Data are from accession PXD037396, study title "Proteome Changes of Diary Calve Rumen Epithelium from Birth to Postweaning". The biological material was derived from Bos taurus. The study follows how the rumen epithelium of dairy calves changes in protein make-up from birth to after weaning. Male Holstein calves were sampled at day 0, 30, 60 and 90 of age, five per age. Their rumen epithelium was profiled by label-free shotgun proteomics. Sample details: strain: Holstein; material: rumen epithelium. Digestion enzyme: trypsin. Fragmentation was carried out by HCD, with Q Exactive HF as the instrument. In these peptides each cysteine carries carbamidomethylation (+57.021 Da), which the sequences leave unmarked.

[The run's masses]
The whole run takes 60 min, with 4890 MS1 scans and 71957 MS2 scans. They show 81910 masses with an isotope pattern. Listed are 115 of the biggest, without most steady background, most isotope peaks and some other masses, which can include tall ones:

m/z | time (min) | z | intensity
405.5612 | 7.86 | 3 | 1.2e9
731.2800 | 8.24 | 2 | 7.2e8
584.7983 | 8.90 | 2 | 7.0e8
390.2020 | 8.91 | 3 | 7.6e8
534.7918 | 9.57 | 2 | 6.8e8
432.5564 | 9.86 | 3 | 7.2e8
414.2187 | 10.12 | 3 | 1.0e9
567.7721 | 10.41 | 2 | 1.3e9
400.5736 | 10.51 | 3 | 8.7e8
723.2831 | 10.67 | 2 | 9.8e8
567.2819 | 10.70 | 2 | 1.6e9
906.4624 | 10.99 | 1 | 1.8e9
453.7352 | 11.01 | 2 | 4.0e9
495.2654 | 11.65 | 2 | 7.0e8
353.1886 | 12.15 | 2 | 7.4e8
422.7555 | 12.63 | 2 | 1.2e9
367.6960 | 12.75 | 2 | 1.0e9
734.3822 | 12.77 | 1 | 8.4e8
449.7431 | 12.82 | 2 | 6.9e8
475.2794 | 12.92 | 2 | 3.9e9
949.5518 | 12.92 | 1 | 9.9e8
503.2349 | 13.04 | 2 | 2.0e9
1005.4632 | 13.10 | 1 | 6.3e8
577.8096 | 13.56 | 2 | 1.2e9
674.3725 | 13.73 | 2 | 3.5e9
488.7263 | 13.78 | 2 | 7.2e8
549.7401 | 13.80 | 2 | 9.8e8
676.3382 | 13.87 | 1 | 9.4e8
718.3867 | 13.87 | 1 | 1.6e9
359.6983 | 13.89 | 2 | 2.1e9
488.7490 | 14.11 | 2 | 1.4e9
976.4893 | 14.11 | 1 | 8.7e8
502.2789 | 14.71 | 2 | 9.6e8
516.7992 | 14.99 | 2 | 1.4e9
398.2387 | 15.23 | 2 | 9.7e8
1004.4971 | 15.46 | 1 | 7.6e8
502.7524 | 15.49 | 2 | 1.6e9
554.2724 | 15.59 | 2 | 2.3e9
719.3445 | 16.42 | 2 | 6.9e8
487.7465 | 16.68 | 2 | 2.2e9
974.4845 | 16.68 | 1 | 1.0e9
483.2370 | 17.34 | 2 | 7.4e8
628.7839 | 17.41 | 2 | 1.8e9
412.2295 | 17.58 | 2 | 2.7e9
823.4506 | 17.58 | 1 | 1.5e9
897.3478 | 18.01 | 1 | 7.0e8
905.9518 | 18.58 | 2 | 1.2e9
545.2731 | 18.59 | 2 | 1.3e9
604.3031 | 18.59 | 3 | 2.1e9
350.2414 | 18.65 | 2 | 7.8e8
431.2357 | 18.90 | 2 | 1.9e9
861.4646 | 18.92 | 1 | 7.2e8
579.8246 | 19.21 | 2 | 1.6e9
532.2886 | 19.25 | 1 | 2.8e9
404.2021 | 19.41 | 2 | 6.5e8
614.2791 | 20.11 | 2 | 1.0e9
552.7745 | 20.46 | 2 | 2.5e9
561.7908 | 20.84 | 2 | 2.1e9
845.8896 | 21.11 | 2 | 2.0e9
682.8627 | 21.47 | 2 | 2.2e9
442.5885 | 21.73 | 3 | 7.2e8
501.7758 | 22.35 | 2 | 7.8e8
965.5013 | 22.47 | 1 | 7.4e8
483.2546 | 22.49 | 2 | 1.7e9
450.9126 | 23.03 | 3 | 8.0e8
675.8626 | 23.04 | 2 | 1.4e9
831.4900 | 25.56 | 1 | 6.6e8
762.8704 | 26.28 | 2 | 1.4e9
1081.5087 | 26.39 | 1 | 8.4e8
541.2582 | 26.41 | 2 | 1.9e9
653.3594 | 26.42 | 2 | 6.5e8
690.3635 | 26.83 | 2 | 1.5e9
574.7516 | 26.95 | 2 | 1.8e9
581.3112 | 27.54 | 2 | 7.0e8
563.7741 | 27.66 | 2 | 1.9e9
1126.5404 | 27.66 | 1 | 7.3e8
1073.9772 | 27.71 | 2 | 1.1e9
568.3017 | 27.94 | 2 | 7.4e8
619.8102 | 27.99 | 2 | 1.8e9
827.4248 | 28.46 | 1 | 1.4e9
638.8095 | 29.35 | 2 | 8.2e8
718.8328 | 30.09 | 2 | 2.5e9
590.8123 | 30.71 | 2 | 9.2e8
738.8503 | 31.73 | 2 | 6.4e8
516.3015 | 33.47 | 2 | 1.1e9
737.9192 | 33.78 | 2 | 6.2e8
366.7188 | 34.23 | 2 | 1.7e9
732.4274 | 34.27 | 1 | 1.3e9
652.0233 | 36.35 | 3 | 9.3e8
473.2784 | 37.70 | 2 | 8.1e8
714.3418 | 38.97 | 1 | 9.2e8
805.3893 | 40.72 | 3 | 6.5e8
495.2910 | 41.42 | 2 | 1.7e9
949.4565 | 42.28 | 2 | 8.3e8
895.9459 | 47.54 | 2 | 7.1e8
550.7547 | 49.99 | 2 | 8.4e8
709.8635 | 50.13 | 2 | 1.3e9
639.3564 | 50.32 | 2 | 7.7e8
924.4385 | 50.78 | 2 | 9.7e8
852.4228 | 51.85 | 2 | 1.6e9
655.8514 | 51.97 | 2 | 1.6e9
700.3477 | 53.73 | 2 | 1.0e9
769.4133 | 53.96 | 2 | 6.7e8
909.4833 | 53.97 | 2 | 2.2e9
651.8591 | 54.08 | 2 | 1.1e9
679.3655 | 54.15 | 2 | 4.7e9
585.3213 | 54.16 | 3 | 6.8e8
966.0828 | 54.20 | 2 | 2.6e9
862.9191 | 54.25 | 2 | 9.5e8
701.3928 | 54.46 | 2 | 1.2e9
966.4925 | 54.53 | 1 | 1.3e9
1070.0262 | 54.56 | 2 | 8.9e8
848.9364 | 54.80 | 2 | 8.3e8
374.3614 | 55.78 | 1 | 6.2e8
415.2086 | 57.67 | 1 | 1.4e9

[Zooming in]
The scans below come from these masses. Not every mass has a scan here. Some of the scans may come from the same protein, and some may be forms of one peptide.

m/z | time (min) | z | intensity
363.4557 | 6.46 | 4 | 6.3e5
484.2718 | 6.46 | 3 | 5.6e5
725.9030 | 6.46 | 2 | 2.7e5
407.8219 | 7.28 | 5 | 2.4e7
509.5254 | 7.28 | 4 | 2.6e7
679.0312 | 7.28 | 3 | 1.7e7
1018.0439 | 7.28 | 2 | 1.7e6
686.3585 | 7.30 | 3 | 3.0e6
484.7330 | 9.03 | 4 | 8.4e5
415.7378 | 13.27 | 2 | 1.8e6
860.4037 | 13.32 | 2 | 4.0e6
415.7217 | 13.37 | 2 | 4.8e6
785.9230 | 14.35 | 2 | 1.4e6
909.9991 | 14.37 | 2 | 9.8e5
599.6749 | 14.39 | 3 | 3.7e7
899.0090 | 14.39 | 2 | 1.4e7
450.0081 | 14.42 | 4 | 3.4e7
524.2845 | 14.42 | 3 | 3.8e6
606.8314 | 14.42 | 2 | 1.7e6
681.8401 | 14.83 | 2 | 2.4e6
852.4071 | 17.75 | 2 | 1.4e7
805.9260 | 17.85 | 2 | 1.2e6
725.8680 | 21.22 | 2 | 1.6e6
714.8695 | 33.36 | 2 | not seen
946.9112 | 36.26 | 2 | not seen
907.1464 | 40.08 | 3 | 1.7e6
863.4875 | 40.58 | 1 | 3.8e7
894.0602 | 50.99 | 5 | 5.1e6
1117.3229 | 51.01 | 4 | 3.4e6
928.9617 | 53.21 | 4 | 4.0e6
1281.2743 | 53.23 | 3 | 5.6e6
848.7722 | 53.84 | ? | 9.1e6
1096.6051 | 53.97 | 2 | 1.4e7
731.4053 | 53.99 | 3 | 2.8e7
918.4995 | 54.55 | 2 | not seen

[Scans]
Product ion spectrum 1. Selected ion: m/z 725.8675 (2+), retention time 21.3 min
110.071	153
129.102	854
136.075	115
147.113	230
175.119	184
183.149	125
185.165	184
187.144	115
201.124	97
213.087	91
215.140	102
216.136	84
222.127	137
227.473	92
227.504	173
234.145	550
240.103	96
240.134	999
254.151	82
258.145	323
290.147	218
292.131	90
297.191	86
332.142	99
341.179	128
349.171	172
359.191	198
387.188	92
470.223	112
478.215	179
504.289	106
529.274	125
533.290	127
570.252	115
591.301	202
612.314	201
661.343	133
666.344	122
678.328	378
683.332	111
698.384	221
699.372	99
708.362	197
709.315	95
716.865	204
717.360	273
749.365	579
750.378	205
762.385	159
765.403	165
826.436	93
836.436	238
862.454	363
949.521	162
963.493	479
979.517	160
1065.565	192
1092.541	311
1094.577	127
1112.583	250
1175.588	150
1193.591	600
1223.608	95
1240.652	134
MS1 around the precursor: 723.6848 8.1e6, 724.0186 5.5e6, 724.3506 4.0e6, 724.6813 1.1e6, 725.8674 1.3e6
Peptide call: EKTETLASLEDSK
Match confidence: 0.99
Labelled peaks: 240.134 -> b2-18, 129.102 -> y1-18, 1193.591 -> y11, 749.365 -> y7, 234.145 -> y2, 963.493 -> y9, 678.328 -> y6, 862.454 -> y8, 258.145 -> b2, 1092.541 -> y10, 717.360 -> parent-17^2+, 147.113 -> y1, 716.865 -> parent-18^2+, 591.301 -> y5, 359.191 -> b3, 478.215 -> y4, 349.171 -> y3, 1175.588 -> y11-18, 661.343 -> y12^2+, 341.179 -> b3-18, 187.144 -> internal-TL-28, 470.223 -> b4-18, 215.140 -> internal-TL, 332.142 -> y3-17, 201.124 -> internal-SL, 216.136 -> y2-18

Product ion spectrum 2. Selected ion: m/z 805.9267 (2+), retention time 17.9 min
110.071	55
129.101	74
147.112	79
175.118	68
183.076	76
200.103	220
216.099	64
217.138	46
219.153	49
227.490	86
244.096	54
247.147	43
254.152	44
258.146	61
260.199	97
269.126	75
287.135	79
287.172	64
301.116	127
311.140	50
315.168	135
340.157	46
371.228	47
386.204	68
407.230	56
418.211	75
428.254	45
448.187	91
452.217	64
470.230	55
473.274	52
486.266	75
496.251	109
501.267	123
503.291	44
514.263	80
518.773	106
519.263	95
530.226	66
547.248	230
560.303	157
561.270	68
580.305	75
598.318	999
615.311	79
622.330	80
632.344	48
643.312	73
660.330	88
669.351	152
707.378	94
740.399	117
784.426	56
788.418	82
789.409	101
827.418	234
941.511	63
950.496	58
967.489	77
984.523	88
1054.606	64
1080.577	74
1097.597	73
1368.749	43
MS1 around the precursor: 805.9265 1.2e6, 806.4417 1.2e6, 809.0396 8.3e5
Peptide call: AQSAGVIR[Deamidated]SAAPPQEK
Match confidence: 0.90
Labelled peaks: 598.318 -> y5, 827.418 -> y8, 200.103 -> b2, 669.351 -> y6, 315.168 -> internal-SAGV, 501.267 -> y4, 740.399 -> y7, 496.251 -> b6-18, 984.523 -> y9, 514.263 -> b6, 287.135 -> b3, 147.112 -> y1, 967.489 -> y9-17, 183.076 -> b2-17, 580.305 -> y5-18, 486.266 -> a6, 269.126 -> b3-18, 1080.577 -> y10-17, 129.101 -> y1-18, 1097.597 -> y10, 386.204 -> y3-18, 216.099 -> internal-QS, 452.217 -> internal-PPQE, 258.146 -> y2-18, 784.426 -> b8, 340.157 -> b4-18

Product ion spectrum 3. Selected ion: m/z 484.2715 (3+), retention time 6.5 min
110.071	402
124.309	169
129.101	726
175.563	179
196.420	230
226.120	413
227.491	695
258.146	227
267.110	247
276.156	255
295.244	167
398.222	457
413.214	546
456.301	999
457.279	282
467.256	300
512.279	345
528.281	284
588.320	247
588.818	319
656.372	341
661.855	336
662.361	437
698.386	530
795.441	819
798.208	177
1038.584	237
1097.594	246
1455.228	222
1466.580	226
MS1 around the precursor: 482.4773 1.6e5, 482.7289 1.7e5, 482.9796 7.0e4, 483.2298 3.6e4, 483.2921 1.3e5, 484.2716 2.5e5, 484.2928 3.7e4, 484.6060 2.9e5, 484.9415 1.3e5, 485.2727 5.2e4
Peptide call: KPQSSKPSVVHEK
Match confidence: 0.99
Labelled peaks: 795.441 -> y7, 129.101 -> y1-18, 413.214 -> y3, 698.386 -> y6, 398.222 -> y7^2+, 662.361 -> y12^2+ iso1, 226.120 -> internal-PQ, 110.071 -> imm H, 512.279 -> y4, 656.372 -> b6, 661.855 -> y12^2+, 588.818 -> b11^2+ iso1, 528.281 -> b5, 276.156 -> y2, 267.110 -> internal-HE, 588.320 -> b11^2+, 1097.594 -> y10, 1038.584 -> b10, 258.146 -> y2-18

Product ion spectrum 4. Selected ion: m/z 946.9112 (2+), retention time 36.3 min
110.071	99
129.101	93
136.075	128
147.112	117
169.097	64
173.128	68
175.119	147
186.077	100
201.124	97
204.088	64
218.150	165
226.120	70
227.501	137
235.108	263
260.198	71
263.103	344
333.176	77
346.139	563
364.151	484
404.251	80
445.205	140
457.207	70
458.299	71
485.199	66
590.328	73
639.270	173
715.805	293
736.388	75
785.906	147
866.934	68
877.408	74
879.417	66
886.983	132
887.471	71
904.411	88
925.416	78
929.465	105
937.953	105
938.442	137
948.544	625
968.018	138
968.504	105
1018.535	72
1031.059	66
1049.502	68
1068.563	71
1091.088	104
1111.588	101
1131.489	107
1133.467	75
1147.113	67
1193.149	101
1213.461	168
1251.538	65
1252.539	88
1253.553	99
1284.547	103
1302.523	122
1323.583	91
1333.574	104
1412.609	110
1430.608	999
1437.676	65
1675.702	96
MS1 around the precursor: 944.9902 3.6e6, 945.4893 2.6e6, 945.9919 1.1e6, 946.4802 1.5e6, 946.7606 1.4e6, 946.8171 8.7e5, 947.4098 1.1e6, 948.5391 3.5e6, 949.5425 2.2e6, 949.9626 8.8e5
Peptide call: DFTVPSDTSSPQFEDAK with a sodium ion in place of a proton (+21.982 Da); the site is not settled
Match confidence: 0.90
Labelled peaks: 1430.608 -> y13, 346.139 -> b3-18, 364.151 -> b3, 263.103 -> b2, 715.805 -> y13^2+, 235.108 -> a2, 218.150 -> y2, 445.205 -> b4-18, 147.112 -> y1, 1412.609 -> y13-18, 1131.489 -> y10, 1333.574 -> y12, 201.124 -> y2-17, 1675.702 -> b15, 129.101 -> y1-18, 925.416 -> y8-18, 333.176 -> y3, 226.120 -> internal-PQ

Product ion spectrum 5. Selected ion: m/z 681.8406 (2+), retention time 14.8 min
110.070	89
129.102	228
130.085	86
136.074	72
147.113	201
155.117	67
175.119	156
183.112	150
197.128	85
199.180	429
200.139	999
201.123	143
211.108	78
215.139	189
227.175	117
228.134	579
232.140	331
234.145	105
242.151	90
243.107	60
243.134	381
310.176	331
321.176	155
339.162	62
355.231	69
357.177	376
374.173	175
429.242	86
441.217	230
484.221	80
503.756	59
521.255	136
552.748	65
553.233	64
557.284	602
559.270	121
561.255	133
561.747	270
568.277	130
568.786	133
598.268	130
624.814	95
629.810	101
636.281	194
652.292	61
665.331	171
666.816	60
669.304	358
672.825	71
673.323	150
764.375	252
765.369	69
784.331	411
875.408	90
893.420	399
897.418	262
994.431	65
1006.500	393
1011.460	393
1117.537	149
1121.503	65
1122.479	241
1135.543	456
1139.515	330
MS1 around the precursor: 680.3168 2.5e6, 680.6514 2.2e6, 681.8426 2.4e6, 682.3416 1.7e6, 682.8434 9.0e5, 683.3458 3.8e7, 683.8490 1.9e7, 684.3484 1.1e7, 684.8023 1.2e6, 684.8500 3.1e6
Peptide call: NLEIEKDAESSK
Match confidence: 0.99
Labelled peaks: 200.139 -> a2, 228.134 -> b2, 1135.543 -> y10, 893.420 -> y8, 1006.500 -> y9, 243.134 -> internal-LE, 357.177 -> b3, 764.375 -> y7, 129.102 -> y1-18, 147.113 -> y1, 636.281 -> y6, 215.139 -> internal-LE-28, 374.173 -> y7-17^2+, 321.176 -> y3, 673.323 -> parent-17^2+, 1117.537 -> y10-18, 521.255 -> y5, 568.277 -> y10^2+, 559.270 -> y10-18^2+, 234.145 -> y2, 624.814 -> y11^2+, 875.408 -> y8-18, 130.085 -> y1-17, 211.108 -> b2-17, 672.825 -> parent-18^2+, 339.162 -> b3-18, 503.756 -> y9^2+

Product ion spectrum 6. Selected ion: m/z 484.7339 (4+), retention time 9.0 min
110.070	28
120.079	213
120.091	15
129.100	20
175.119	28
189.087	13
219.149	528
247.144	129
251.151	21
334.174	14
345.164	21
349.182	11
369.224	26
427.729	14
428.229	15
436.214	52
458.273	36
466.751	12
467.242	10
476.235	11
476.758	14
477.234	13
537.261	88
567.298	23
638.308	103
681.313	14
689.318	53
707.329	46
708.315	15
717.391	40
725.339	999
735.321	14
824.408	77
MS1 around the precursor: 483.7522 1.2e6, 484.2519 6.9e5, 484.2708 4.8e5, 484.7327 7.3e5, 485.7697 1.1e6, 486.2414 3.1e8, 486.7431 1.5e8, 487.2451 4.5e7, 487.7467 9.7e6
Peptide call: KVQAEDEADGPQTPHASR
Match confidence: 0.60
Labelled peaks: 725.339 -> b14-17^2+, 436.214 -> b8^2+, 175.119 -> y1, 110.070 -> imm H, 567.298 -> y5

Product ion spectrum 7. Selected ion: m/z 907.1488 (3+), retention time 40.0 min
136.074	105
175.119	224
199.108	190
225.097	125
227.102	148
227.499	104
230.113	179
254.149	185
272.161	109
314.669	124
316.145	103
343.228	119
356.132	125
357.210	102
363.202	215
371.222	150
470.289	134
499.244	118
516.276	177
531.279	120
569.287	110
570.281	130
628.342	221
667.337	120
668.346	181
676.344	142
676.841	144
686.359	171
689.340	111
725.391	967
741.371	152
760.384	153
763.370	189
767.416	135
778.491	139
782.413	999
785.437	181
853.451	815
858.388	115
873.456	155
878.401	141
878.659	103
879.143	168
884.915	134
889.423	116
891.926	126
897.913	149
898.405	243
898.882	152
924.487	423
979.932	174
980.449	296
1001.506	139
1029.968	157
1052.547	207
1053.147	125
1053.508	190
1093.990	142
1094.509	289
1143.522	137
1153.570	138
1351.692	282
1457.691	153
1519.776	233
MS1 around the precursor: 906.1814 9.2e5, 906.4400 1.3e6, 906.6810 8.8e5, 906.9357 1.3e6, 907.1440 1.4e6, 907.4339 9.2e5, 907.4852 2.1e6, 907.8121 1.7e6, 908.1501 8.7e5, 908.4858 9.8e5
Peptide call: LSAVVSEVVSQTPAPTTQAAGPPPSTAR
Match confidence: 0.99
Labelled peaks: 782.413 -> y8, 725.391 -> y7, 853.451 -> y9, 924.487 -> y10, 1351.692 -> y14, 1519.776 -> y16, 175.119 -> y1, 628.342 -> y6, 363.202 -> y7^2+, 1052.547 -> y11, 199.108 -> internal-TP, 254.149 -> b3-18, 785.437 -> b8, 230.113 -> internal-QT, 686.359 -> b7, 760.384 -> y16^2+, 371.222 -> b4, 676.841 -> y14^2+ iso1, 676.344 -> y14^2+, 767.416 -> b8-18, 470.289 -> b5, 314.669 -> y6^2+, 667.337 -> y14-18^2+, 531.279 -> y5, 272.161 -> b3, 357.210 -> internal-SAVV

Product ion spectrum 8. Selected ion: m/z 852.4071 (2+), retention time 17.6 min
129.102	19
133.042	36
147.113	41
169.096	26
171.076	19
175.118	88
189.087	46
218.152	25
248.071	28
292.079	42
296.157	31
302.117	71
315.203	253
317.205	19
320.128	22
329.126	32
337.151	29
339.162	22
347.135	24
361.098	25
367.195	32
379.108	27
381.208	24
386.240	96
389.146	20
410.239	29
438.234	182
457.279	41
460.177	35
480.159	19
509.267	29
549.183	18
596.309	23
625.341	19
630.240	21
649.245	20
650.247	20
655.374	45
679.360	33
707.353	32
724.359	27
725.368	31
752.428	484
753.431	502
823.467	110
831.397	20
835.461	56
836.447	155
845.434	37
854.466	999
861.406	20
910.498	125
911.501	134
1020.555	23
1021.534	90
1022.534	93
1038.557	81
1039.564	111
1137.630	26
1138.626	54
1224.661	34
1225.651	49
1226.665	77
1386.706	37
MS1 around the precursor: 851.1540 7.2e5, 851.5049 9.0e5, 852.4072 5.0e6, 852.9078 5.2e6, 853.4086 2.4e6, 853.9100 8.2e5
Peptide call: TSMCSVQSAPPTAAPAK
Match confidence: 0.99
Labelled peaks: 752.428 -> y8, 315.203 -> y3, 438.234 -> internal-PPTAA, 911.501 -> y10 iso1, 910.498 -> y10, 823.467 -> y9, 386.240 -> y4, 1022.534 -> y11-17 iso1, 1021.534 -> y11-17, 1038.557 -> y11, 302.117 -> b3-18, 189.087 -> b2, 655.374 -> y7, 457.279 -> y5, 147.113 -> y1, 133.042 -> imm C(cam), 1224.661 -> y13, 367.195 -> internal-APPT, 1137.630 -> y12, 218.152 -> y2, 1020.555 -> y11-18, 320.128 -> b3, 480.159 -> b4, 129.102 -> y1-18, 171.076 -> b2-18, 549.183 -> b5-18

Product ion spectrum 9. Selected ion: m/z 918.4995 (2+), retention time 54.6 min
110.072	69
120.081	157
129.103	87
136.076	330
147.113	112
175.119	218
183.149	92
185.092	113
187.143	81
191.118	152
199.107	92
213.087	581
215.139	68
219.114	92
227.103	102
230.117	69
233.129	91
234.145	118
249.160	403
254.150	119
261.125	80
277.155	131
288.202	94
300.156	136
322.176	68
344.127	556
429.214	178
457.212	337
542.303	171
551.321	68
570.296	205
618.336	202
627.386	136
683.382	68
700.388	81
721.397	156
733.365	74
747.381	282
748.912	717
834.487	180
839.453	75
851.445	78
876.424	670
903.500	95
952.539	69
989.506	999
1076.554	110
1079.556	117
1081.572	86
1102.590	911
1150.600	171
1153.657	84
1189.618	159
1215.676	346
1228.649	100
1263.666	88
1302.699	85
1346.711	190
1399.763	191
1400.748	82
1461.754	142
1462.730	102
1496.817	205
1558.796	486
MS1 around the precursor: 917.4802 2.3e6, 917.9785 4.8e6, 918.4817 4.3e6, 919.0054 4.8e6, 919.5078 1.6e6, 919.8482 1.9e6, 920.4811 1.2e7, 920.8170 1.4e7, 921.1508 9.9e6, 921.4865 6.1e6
Peptide call: EPLPPLSEDVLLDALSK
Match confidence: 0.99
Labelled peaks: 1102.590 -> y10, 748.912 -> y14^2+, 1496.817 -> y14, 1399.763 -> y13, 1189.618 -> y11, 300.156 -> internal-LDA, 234.145 -> y2, 147.113 -> y1, 227.103 -> b2, 199.107 -> a2, 129.103 -> y1-18, 1302.699 -> y12, 1400.748 -> b13-18, 700.388 -> y13^2+, 322.176 -> b3-18

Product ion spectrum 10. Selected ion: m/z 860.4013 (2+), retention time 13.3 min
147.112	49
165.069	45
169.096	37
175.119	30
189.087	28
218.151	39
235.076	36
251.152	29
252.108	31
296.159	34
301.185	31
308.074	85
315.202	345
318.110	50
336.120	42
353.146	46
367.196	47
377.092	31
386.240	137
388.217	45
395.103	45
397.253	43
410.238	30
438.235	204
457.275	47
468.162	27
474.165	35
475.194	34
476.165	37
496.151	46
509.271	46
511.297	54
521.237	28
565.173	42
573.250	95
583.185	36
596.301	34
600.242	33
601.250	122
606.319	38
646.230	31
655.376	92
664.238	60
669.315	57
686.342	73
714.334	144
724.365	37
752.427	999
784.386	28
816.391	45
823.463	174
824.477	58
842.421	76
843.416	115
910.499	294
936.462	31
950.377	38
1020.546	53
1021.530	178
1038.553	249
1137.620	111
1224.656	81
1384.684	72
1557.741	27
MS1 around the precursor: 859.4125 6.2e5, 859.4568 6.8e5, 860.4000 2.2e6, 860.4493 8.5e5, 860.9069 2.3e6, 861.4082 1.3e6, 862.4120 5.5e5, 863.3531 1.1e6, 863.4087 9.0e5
Against scan 8, this peptide measures about 15.99 Da heavier. Shared peaks include scan 8's y5, y7, y8, y9, y10, y11, y12 and y13. Moved by the same mass: scan 8's b3 to 336.120, b4 to 496.151.
Peptide call: TSM[Oxidation]CSVQSAPPTAAPAK
Match confidence: 0.99
Labelled peaks: 752.427 -> y8, 315.202 -> y3, 910.499 -> y10, 1038.553 -> y11, 438.235 -> internal-PPTAA, 1021.530 -> y11-17, 823.463 -> y9, 386.240 -> y4, 1137.620 -> y12, 655.376 -> y7, 308.074 -> internal-M[Oxidation]C, 1224.656 -> y13, 1384.684 -> y14, 664.238 -> b6-18, 1020.546 -> y11-18, 318.110 -> b3-18, 147.112 -> y1, 367.196 -> internal-APPT, 457.275 -> y5, 509.271 -> internal-PTAAPA, 496.151 -> b4, 395.103 -> internal-SM[Oxidation]C, 565.173 -> b5-18, 336.120 -> b3, 218.151 -> y2, 950.377 -> b9-18, 169.096 -> internal-AP, 583.185 -> b5, 296.159 -> internal-PPT, 475.194 -> internal-CSVQ, 377.092 -> internal-SM[Oxidation]C-18, 189.087 -> b2

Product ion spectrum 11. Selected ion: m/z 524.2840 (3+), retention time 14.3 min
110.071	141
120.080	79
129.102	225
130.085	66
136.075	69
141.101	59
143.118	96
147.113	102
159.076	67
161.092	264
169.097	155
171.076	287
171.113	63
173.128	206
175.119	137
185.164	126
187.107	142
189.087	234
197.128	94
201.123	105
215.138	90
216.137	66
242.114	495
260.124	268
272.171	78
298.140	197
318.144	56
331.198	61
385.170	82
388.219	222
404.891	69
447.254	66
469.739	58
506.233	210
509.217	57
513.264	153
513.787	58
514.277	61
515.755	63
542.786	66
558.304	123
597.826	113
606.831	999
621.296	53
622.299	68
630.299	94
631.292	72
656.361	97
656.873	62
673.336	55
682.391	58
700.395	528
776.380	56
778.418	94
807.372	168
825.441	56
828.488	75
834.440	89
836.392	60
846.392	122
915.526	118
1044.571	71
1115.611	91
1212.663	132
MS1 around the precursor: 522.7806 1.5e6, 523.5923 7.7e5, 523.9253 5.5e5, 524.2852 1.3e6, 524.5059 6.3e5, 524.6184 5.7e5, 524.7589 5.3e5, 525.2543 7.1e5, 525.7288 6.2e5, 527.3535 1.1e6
Peptide call: TSAVPAESKPSKPSGK
Match confidence: 0.99
Labelled peaks: 606.831 -> y12^2+, 700.395 -> y7, 242.114 -> b3-18, 171.076 -> b2-18, 260.124 -> b3, 161.092 -> a2, 189.087 -> b2, 129.102 -> y1-18, 388.219 -> y4, 298.140 -> internal-PAE, 169.097 -> internal-PA, 513.264 -> internal-PAESK, 187.107 -> y2-17, 1212.663 -> y12, 558.304 -> y11^2+, 915.526 -> y9, 597.826 -> y12-18^2+, 147.113 -> y1, 656.361 -> y13^2+, 143.118 -> internal-AV-28, 197.128 -> internal-VP, 1115.611 -> y11, 385.170 -> internal-PAES, 828.488 -> y8, 1044.571 -> y10, 159.076 -> internal-SA, 130.085 -> y1-17, 171.113 -> internal-AV, 514.277 -> y10-17^2+, 141.101 -> internal-PA-28, 682.391 -> y7-18, 513.787 -> y10-18^2+

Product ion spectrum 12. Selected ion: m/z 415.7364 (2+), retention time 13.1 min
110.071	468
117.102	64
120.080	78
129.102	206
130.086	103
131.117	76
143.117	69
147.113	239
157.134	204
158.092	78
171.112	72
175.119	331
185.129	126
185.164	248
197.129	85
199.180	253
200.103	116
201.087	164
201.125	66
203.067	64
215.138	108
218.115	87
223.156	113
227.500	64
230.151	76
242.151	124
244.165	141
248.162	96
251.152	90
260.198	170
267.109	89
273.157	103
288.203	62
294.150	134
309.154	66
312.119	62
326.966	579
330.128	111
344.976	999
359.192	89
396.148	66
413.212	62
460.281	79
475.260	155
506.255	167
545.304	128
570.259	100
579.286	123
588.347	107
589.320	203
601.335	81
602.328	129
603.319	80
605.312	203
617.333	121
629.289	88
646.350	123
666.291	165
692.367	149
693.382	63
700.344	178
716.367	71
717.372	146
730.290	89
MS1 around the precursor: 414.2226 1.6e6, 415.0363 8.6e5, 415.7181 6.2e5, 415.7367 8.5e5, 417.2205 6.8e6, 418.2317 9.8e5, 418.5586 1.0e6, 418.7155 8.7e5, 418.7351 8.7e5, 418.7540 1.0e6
Peptide call: LQEAELK
Match confidence: 0.90
Labelled peaks: 147.113 -> y1, 129.102 -> y1-18, 589.320 -> y5, 700.344 -> y6-17, 260.198 -> y2, 717.372 -> y6, 242.151 -> b2, 130.086 -> y1-17, 359.192 -> y6^2+, 460.281 -> y4

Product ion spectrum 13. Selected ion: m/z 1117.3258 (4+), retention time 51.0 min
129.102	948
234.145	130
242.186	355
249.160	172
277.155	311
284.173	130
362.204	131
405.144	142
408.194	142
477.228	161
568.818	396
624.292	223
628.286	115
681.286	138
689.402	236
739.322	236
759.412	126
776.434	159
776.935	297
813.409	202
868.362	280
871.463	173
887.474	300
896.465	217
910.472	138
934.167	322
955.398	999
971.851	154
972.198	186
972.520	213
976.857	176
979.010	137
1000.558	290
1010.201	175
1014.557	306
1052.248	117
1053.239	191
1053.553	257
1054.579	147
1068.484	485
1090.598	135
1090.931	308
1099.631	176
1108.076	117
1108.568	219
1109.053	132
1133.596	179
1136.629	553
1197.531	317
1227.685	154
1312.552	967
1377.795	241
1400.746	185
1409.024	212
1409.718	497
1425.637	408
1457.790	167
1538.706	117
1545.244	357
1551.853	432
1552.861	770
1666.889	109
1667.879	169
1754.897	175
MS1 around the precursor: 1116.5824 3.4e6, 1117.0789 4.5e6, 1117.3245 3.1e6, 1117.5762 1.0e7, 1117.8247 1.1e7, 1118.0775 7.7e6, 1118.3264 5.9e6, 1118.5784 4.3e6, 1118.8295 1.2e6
Peptide call: LKPATDKDGKPLLPEAEEKPKPLSESELIDELSEDFDQSK
Match confidence: 0.90
Labelled peaks: 955.398 -> y8, 1312.552 -> y11, 129.102 -> y1-18, 1068.484 -> y9, 1425.637 -> y12, 1545.244 -> y27^2+, 242.186 -> b2, 1197.531 -> y10, 1090.931 -> b30^3+ iso1, 1014.557 -> b28^3+, 868.362 -> y7, 1377.795 -> b13, 689.402 -> b13^2+, 739.322 -> y6, 624.292 -> y5, 1409.024 -> y38^3+, 1133.596 -> b31^3+, 976.857 -> b27^3+, 477.228 -> y4, 1054.579 -> b10, 1090.598 -> b30^3+, 362.204 -> y3, 234.145 -> y2, 1538.706 -> y13, 1052.248 -> b29^3+

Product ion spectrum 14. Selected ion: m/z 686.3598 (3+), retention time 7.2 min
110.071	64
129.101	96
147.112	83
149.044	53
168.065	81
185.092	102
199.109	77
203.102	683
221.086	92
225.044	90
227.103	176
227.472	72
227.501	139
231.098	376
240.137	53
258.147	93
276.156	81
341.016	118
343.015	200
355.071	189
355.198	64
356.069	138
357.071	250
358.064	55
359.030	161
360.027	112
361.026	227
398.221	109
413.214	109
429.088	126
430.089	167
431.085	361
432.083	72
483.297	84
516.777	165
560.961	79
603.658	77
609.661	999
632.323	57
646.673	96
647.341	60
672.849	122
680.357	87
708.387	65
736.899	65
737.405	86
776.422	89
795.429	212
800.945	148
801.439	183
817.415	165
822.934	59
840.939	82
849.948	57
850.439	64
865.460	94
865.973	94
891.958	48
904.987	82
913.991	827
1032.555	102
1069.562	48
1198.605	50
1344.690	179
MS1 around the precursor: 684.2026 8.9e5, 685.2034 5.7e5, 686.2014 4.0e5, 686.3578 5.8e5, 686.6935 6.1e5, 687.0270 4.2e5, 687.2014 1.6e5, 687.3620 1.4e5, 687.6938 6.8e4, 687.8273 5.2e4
Peptide call: no reliable match

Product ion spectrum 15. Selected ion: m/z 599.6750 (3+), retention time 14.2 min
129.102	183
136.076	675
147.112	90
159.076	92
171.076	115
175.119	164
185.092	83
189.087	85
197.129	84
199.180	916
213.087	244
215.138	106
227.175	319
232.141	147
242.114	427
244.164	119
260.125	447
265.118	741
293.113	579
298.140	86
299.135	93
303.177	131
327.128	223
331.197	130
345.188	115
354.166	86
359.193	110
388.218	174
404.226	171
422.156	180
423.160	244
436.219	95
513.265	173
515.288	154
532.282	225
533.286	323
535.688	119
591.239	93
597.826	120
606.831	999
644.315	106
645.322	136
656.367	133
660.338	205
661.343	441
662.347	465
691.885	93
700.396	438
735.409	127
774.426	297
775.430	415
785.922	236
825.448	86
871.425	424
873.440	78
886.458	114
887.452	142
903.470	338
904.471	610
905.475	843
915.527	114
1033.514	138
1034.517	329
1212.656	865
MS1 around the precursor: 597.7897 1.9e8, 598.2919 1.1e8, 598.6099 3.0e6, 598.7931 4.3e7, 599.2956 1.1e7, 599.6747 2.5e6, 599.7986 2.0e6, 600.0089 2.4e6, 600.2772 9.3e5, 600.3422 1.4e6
Compared with scan 11, this peptide measures about 226.17 Da heavier. Shared peaks include scan 11's y1, y4, y7, y9, y12, y12^2+ and y13^2+.
Peptide call: LLTSAVPAESKPSKPSGK
Match confidence: 0.99
Labelled peaks: 606.831 -> y12^2+, 199.180 -> a2, 1212.656 -> y12, 260.125 -> internal-TSA, 700.396 -> y7, 242.114 -> internal-PSG, 227.175 -> b2, 785.922 -> y16^2+, 129.102 -> y1-18, 388.218 -> y4, 513.265 -> internal-PAESK, 656.367 -> y13^2+, 597.826 -> y12-18^2+, 915.527 -> y9, 359.193 -> internal-TSAV, 691.885 -> y14^2+, 147.112 -> y1, 298.140 -> internal-PAE

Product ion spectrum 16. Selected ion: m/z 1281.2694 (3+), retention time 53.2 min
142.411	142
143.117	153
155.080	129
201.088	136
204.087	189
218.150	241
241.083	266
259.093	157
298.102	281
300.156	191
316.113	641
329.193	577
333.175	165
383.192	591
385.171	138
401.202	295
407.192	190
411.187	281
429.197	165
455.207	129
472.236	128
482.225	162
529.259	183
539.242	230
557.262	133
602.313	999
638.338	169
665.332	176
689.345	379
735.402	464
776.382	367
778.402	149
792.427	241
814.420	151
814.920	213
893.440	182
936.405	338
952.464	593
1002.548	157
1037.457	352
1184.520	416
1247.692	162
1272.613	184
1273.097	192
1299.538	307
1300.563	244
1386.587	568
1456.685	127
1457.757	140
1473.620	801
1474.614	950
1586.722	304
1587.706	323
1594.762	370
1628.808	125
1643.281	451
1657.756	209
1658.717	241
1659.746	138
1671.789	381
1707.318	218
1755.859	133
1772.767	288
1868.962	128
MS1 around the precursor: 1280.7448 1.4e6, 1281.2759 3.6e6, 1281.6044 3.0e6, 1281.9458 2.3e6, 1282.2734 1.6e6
Peptide call: EEGIAGPPPDSLKPLGPN[Deamidated]DAIDALSSDFTCSSPTADAK
Match confidence: 0.50
Labelled peaks: 602.313 -> y6, 1474.614 -> y14 iso1, 1473.620 -> y14, 316.113 -> b3, 383.192 -> internal-LGPN[Deamidated], 1386.587 -> y13, 1643.281 -> y32^2+, 1184.520 -> y11, 1671.789 -> y33^2+, 689.345 -> y7, 1594.762 -> y31^2+, 776.382 -> y8, 1037.457 -> y10, 936.405 -> y9, 1299.538 -> y12, 1586.722 -> y15, 401.202 -> a4, 1772.767 -> y17, 298.102 -> b3-18, 411.187 -> b4-18, 241.083 -> b2-18, 218.150 -> y2, 539.242 -> b6-18, 1707.318 -> y34^2+, 1657.756 -> y16, 300.156 -> internal-EGI, 407.192 -> internal-PPPD, 529.259 -> a6, 333.175 -> y3, 429.197 -> b4, 482.225 -> b5-18, 259.093 -> b2, 385.171 -> internal-PTAD, 557.262 -> b6, 155.080 -> internal-GP

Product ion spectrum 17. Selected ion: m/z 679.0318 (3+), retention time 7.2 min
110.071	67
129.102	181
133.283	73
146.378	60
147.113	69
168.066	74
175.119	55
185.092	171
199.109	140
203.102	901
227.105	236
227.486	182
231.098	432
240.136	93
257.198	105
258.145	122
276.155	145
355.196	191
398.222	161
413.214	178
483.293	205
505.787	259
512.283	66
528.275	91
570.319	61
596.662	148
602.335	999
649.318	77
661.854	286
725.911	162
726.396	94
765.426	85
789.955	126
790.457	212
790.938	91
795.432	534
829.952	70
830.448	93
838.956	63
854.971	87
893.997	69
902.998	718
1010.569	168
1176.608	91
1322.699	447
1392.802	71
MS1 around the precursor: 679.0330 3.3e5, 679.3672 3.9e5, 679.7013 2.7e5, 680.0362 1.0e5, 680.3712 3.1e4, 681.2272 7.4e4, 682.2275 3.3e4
Relative to scan 3, the neutral mass is about 584.28 Da heavier. Recurring here: scan 3's y2, y3, y4, y7, y7^2+ and y12^2+.
Peptide call: TEPEKKPQSSKPSVVHEK
Match confidence: 0.99
Labelled peaks: 602.335 -> y16^3+, 203.102 -> a2, 902.998 -> y16^2+, 795.432 -> y7, 1322.699 -> y12, 231.098 -> b2, 661.854 -> y12^2+, 505.787 -> y9^2+, 790.457 -> y14^2+ iso1, 483.293 -> internal-PEKK, 355.196 -> internal-PEK, 129.102 -> y1-18, 413.214 -> y3, 185.092 -> internal-PS, 1010.569 -> y9, 725.911 -> y13^2+, 398.222 -> y7^2+, 276.155 -> y2, 789.955 -> y14^2+, 258.145 -> y2-18, 257.198 -> internal-KK, 528.275 -> internal-PQSSK, 147.113 -> y1, 893.997 -> y16-18^2+, 110.071 -> imm H, 512.283 -> y4

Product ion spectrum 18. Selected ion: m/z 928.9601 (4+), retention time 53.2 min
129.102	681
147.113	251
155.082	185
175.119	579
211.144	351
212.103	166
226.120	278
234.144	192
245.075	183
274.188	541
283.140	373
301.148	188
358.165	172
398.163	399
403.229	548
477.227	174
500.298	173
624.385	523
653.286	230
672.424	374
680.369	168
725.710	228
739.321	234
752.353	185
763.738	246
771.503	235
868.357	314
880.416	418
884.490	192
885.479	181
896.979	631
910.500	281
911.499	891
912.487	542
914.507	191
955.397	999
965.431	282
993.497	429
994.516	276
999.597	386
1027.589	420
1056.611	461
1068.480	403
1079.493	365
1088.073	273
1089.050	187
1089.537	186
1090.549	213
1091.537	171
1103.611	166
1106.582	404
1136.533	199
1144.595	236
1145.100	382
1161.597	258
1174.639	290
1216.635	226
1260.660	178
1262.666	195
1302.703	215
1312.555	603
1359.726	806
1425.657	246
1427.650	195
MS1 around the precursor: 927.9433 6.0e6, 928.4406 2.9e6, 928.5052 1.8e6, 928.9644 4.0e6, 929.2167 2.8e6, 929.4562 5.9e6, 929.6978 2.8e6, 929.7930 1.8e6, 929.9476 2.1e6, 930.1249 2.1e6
Compared with scan 13, this peptide measures about 753.46 Da lighter. The peaks in common include that scan's y2, y4, y6, y7, y8, y9, y11 and y12. Shifted by that mass, divided by the ion's charge: that scan's b27^3+ to 725.710 (b20^3+ here).
Peptide call: DGKPLLPEAEEKPKPLSESELIDELSEDFDQSK
Match confidence: 0.90
Labelled peaks: 955.397 -> y8, 129.102 -> y1-18, 1312.555 -> y11, 1068.480 -> y9, 1145.100 -> b21^2+ iso1, 283.140 -> b3-18, 868.357 -> y7, 1088.073 -> b20^2+, 1161.597 -> b11-18, 147.113 -> y1, 1425.657 -> y12, 1144.595 -> b21^2+, 739.321 -> y6, 725.710 -> b20^3+, 234.144 -> y2, 301.148 -> b3, 477.227 -> y4

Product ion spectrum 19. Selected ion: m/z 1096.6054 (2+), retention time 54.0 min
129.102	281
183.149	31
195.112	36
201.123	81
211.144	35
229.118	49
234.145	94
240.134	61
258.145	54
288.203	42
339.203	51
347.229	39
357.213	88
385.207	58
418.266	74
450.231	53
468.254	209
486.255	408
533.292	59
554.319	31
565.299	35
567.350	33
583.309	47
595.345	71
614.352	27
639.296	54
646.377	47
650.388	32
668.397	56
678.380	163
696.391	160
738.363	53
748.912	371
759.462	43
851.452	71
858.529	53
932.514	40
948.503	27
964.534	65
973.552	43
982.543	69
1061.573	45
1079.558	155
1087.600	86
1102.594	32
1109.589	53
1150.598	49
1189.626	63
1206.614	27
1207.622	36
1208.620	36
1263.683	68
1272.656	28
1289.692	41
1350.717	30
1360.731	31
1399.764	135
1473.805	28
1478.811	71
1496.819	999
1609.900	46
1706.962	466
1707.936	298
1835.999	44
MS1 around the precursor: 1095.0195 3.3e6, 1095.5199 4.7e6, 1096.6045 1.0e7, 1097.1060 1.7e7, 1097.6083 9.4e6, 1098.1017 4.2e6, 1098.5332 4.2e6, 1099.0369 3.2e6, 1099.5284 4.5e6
Compared with scan 9, this peptide measures about 356.21 Da heavier. Shared peaks include scan 9's y2, y10, y11, y13, y14 and y14^2+. Moved by the same mass: that scan's b2 to 583.309 (b5 here).
Peptide call: EVKEPLPPLSEDVLLDALSK
Match confidence: 0.99
Labelled peaks: 1496.819 -> y14, 1706.962 -> y16, 486.255 -> b4, 748.912 -> y14^2+, 129.102 -> y1-18, 678.380 -> b6-18, 696.391 -> b6, 1399.764 -> y13, 234.145 -> y2, 357.213 -> b3, 1087.600 -> parent-18^2+, 201.123 -> a2, 418.266 -> y4, 1478.811 -> y14-18, 982.543 -> y18^2+, 1189.626 -> y11, 240.134 -> internal-KE-18, 533.292 -> y5, 668.397 -> a6, 639.296 -> internal-PPLSED, 258.145 -> internal-KE, 858.529 -> y8, 339.203 -> b3-18, 229.118 -> b2, 583.309 -> b5, 646.377 -> y6, 1609.900 -> y15, 1835.999 -> y17, 759.462 -> y7, 973.552 -> y9, 347.229 -> y3, 195.112 -> internal-PP, 565.299 -> b5-18, 211.144 -> internal-PL, 1102.594 -> y10, 183.149 -> internal-PL-28

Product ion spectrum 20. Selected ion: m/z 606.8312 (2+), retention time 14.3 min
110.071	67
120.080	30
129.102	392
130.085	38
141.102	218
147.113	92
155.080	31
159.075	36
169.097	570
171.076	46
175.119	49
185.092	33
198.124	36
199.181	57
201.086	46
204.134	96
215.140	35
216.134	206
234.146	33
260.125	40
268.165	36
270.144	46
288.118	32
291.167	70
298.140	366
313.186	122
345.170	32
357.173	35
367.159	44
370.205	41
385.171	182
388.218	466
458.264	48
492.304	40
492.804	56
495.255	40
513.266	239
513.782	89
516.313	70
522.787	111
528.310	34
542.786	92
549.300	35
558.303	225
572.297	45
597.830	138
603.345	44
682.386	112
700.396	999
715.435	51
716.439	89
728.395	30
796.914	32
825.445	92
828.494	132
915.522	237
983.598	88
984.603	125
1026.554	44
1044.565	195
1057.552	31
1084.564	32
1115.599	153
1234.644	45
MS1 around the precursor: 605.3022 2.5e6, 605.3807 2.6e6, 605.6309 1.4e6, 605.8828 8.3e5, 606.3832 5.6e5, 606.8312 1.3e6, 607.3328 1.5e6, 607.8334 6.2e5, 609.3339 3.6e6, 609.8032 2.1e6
Relative to scan 11, this peptide measures about 358.18 Da lighter. The two peak together, so the shorter may have broken off the longer in the ion source. Recurring here: scan 11's y1, y4, y7, y8, y9, y10, y11 and y11^2+.
Peptide call: PAESKPSKPSGK
Match confidence: 0.99
Labelled peaks: 700.396 -> y7, 169.097 -> b2, 388.218 -> y4, 129.102 -> y1-18, 298.140 -> b3, 513.266 -> b5, 915.522 -> y9, 558.303 -> y11^2+, 141.102 -> a2, 216.134 -> internal-SK, 1044.565 -> y10, 385.171 -> b4, 1115.599 -> y11, 597.830 -> parent-18^2+, 828.494 -> y8, 313.186 -> internal-SKP, 682.386 -> y7-18, 522.787 -> y10^2+, 204.134 -> y2, 825.445 -> b8, 147.113 -> y1, 513.782 -> y10-18^2+, 291.167 -> y3, 516.313 -> y5, 458.264 -> y9^2+, 201.086 -> internal-AE, 270.144 -> a3, 367.159 -> b4-18, 603.345 -> y6, 1026.554 -> y10-18, 370.205 -> y4-18, 495.255 -> b5-18, 130.085 -> y1-17, 198.124 -> internal-SK-18, 549.300 -> y11-18^2+, 357.173 -> a4, 185.092 -> internal-PS, 288.118 -> internal-AES

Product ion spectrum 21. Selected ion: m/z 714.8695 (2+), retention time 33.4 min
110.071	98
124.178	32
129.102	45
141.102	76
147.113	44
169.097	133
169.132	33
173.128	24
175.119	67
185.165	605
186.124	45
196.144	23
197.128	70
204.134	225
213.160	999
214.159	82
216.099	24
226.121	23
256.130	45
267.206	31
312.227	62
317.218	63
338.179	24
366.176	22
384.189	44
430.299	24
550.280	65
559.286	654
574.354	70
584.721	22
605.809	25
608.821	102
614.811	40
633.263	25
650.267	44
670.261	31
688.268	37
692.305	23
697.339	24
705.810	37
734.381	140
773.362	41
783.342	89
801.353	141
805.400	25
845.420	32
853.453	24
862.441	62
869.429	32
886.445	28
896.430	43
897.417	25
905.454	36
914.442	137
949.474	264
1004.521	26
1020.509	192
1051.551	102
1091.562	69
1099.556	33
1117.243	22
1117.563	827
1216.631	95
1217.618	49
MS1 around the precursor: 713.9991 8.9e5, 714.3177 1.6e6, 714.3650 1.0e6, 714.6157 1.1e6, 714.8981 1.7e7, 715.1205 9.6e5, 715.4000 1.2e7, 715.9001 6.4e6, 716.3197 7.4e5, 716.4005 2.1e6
Peptide call: SLHSVVQSLESDK
Match confidence: 0.90
Labelled peaks: 734.381 -> b7-17, 110.071 -> imm H, 1091.562 -> y10, 129.102 -> y1-18, 147.113 -> y1, 614.811 -> y11^2+, 905.454 -> y8, 1004.521 -> y9, 605.809 -> y11-18^2+, 338.179 -> b3, 173.128 -> a2
Further peaks fit a co-eluting peptide: LVVPASQCGSLIGK/2 at m/z 714.90, with 204.134 -> y2, 213.160 -> b2, 312.227 -> b3, 317.218 -> y3, 430.299 -> y4, 574.354 -> y6, 862.441 -> y8, 949.474 -> y9, 1020.509 -> y10, 1117.563 -> y11, 1216.631 -> y12

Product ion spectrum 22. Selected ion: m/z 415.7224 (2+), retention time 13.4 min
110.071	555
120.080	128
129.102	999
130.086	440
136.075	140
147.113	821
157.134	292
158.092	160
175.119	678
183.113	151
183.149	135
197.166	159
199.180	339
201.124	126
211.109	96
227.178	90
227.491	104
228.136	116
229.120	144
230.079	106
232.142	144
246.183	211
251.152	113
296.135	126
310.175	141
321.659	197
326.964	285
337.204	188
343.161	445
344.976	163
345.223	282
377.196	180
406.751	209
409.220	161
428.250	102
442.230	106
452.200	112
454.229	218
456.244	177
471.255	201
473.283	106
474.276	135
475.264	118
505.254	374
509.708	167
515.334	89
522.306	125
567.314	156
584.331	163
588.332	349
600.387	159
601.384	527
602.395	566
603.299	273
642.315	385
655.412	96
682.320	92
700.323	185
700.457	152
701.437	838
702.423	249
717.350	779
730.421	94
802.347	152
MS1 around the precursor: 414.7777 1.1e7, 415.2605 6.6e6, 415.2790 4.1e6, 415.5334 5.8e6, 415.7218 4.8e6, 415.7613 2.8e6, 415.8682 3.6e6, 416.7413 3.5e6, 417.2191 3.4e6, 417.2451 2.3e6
Peptide call: LNEELGR
Match confidence: 0.99
Labelled peaks: 717.350 -> y6, 175.119 -> y1, 345.223 -> y3, 603.299 -> y5, 700.323 -> y6-17, 158.092 -> y1-17, 229.120 -> y4-17^2+, 232.142 -> y2, 474.276 -> y4, 228.136 -> b2, 211.109 -> b2-17
Further peaks fit a co-eluting peptide: LLDTCHQAMR/3 at m/z 415.53, with 377.196 -> y3, 505.254 -> y4, 642.315 -> y5, 802.347 -> y6

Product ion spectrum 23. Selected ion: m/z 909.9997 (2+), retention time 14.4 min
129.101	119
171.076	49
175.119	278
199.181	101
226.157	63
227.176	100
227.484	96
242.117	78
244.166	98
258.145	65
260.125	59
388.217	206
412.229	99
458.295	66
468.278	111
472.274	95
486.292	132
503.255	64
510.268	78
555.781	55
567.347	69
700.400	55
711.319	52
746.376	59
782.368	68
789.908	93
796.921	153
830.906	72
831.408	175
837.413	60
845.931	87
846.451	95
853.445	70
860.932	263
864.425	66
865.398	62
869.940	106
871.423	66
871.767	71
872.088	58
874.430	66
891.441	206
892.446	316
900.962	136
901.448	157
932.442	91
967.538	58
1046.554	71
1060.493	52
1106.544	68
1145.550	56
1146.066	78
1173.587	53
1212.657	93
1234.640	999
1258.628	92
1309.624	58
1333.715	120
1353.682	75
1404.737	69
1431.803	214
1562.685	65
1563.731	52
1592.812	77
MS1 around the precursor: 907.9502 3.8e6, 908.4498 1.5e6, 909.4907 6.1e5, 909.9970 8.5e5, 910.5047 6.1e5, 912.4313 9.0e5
Peptide call: LLTSAVPAESKPSKPSGK + a sodium ion in place of a proton (+21.982 Da) (site open)
Match confidence: 0.40
Labelled peaks: 1234.640 -> y12, 1431.803 -> b14, 388.217 -> y4, 796.921 -> y16^2+, 486.292 -> b5, 1333.715 -> y13, 129.101 -> y1-18, 468.278 -> b5-18, 199.181 -> a2, 227.176 -> b2, 1592.812 -> y16, 853.445 -> y17^2+, 567.347 -> b6-18, 1404.737 -> y14, 458.295 -> a5, 258.145 -> internal-SAV, 260.125 -> internal-TSA, 700.400 -> y7

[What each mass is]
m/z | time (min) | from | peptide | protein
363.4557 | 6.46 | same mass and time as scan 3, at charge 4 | KPQSSKPSVVHEK | Calpastatin (Q9XSX1)
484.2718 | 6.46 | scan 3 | KPQSSKPSVVHEK | Calpastatin (Q9XSX1)
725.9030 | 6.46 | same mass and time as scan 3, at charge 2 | KPQSSKPSVVHEK | Calpastatin (Q9XSX1)
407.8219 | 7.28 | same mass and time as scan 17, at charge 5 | TEPEKKPQSSKPSVVHEK | Calpastatin (Q9XSX1)
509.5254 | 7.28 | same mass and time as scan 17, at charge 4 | TEPEKKPQSSKPSVVHEK | Calpastatin (Q9XSX1)
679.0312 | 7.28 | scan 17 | TEPEKKPQSSKPSVVHEK | Calpastatin (Q9XSX1)
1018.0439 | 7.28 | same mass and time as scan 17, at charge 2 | TEPEKKPQSSKPSVVHEK | Calpastatin (Q9XSX1)
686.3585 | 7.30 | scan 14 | unknown | -
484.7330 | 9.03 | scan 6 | KVQAEDEADGPQTPHASR (uncertain) | CLIP1, if the peptide is right
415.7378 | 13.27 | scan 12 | LQEAELK | CLIP1
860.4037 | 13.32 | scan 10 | TSM[Oxidation]CSVQSAPPTAAPAK | Calpastatin (Q9XSX1)
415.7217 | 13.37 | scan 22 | LNEELGR | CLIP1
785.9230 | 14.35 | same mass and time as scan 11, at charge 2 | TSAVPAESKPSKPSGK | Calpastatin (Q9XSX1)
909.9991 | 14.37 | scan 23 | LLTSAVPAESKPSKPSGK plus a sodium ion in place of a proton (+21.982 Da), site not determined (only a guess) | Calpastatin (Q9XSX1), if the peptide is right
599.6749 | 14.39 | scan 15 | LLTSAVPAESKPSKPSGK | Calpastatin (Q9XSX1)
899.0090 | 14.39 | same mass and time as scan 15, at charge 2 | LLTSAVPAESKPSKPSGK | Calpastatin (Q9XSX1)
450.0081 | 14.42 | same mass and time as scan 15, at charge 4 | LLTSAVPAESKPSKPSGK | Calpastatin (Q9XSX1)
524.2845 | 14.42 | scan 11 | TSAVPAESKPSKPSGK | Calpastatin (Q9XSX1)
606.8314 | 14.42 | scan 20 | PAESKPSKPSGK | Calpastatin (Q9XSX1)
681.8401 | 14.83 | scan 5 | NLEIEKDAESSK | CLIP1
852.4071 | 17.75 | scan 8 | TSMCSVQSAPPTAAPAK | Calpastatin (Q9XSX1)
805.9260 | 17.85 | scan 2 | AQSAGVIR[Deamidated]SAAPPQEK | Calpastatin (Q9XSX1)
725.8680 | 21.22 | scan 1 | EKTETLASLEDSK | CLIP1
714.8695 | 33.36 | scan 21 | SLHSVVQSLESDK | CLIP1
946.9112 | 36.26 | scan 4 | DFTVPSDTSSPQFEDAK and a sodium ion in place of a proton (+21.982 Da), position not fixed by the fragments | Calpastatin (Q9XSX1)
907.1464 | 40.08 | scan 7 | LSAVVSEVVSQTPAPTTQAAGPPPSTAR | a variant or close relative of Calpastatin (Q9XSX1)
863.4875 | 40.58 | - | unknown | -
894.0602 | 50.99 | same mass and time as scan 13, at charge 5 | LKPATDKDGKPLLPEAEEKPKPLSESELIDELSEDFDQSK | Calpastatin (Q9XSX1)
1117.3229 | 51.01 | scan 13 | LKPATDKDGKPLLPEAEEKPKPLSESELIDELSEDFDQSK | Calpastatin (Q9XSX1)
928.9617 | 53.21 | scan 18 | DGKPLLPEAEEKPKPLSESELIDELSEDFDQSK | Calpastatin (Q9XSX1)
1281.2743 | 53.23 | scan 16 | EEGIAGPPPDSLKPLGPN[Deamidated]DAIDALSSDFTCSSPTADAK (only a guess) | Calpastatin (Q9XSX1), if the peptide is right
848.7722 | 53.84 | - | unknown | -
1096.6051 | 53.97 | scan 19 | EVKEPLPPLSEDVLLDALSK | Calpastatin (Q9XSX1)
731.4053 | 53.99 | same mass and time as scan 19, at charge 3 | EVKEPLPPLSEDVLLDALSK | Calpastatin (Q9XSX1)
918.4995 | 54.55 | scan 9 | EPLPPLSEDVLLDALSK | Calpastatin (Q9XSX1)

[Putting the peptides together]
- Scans 1, 5, 12, 21 and 22: 5 peptides of CAP-Gly domain containing linker protein 1 (CLIP1, A0A3Q1MMB2). These scans cover residues 724-730, 795-806, 1846-1858, 1959-1965 and 2045-2057 of its 2215 residues. Scan 6 may belong here too.
- Scans 2, 3, 4, 7, 8, 9, 10, 11, 13, 15, 17, 18, 19 and 20: 13 peptides of Calpastatin (Q9XSX1) or of its close relatives. Scans 16 and 23 may belong here too.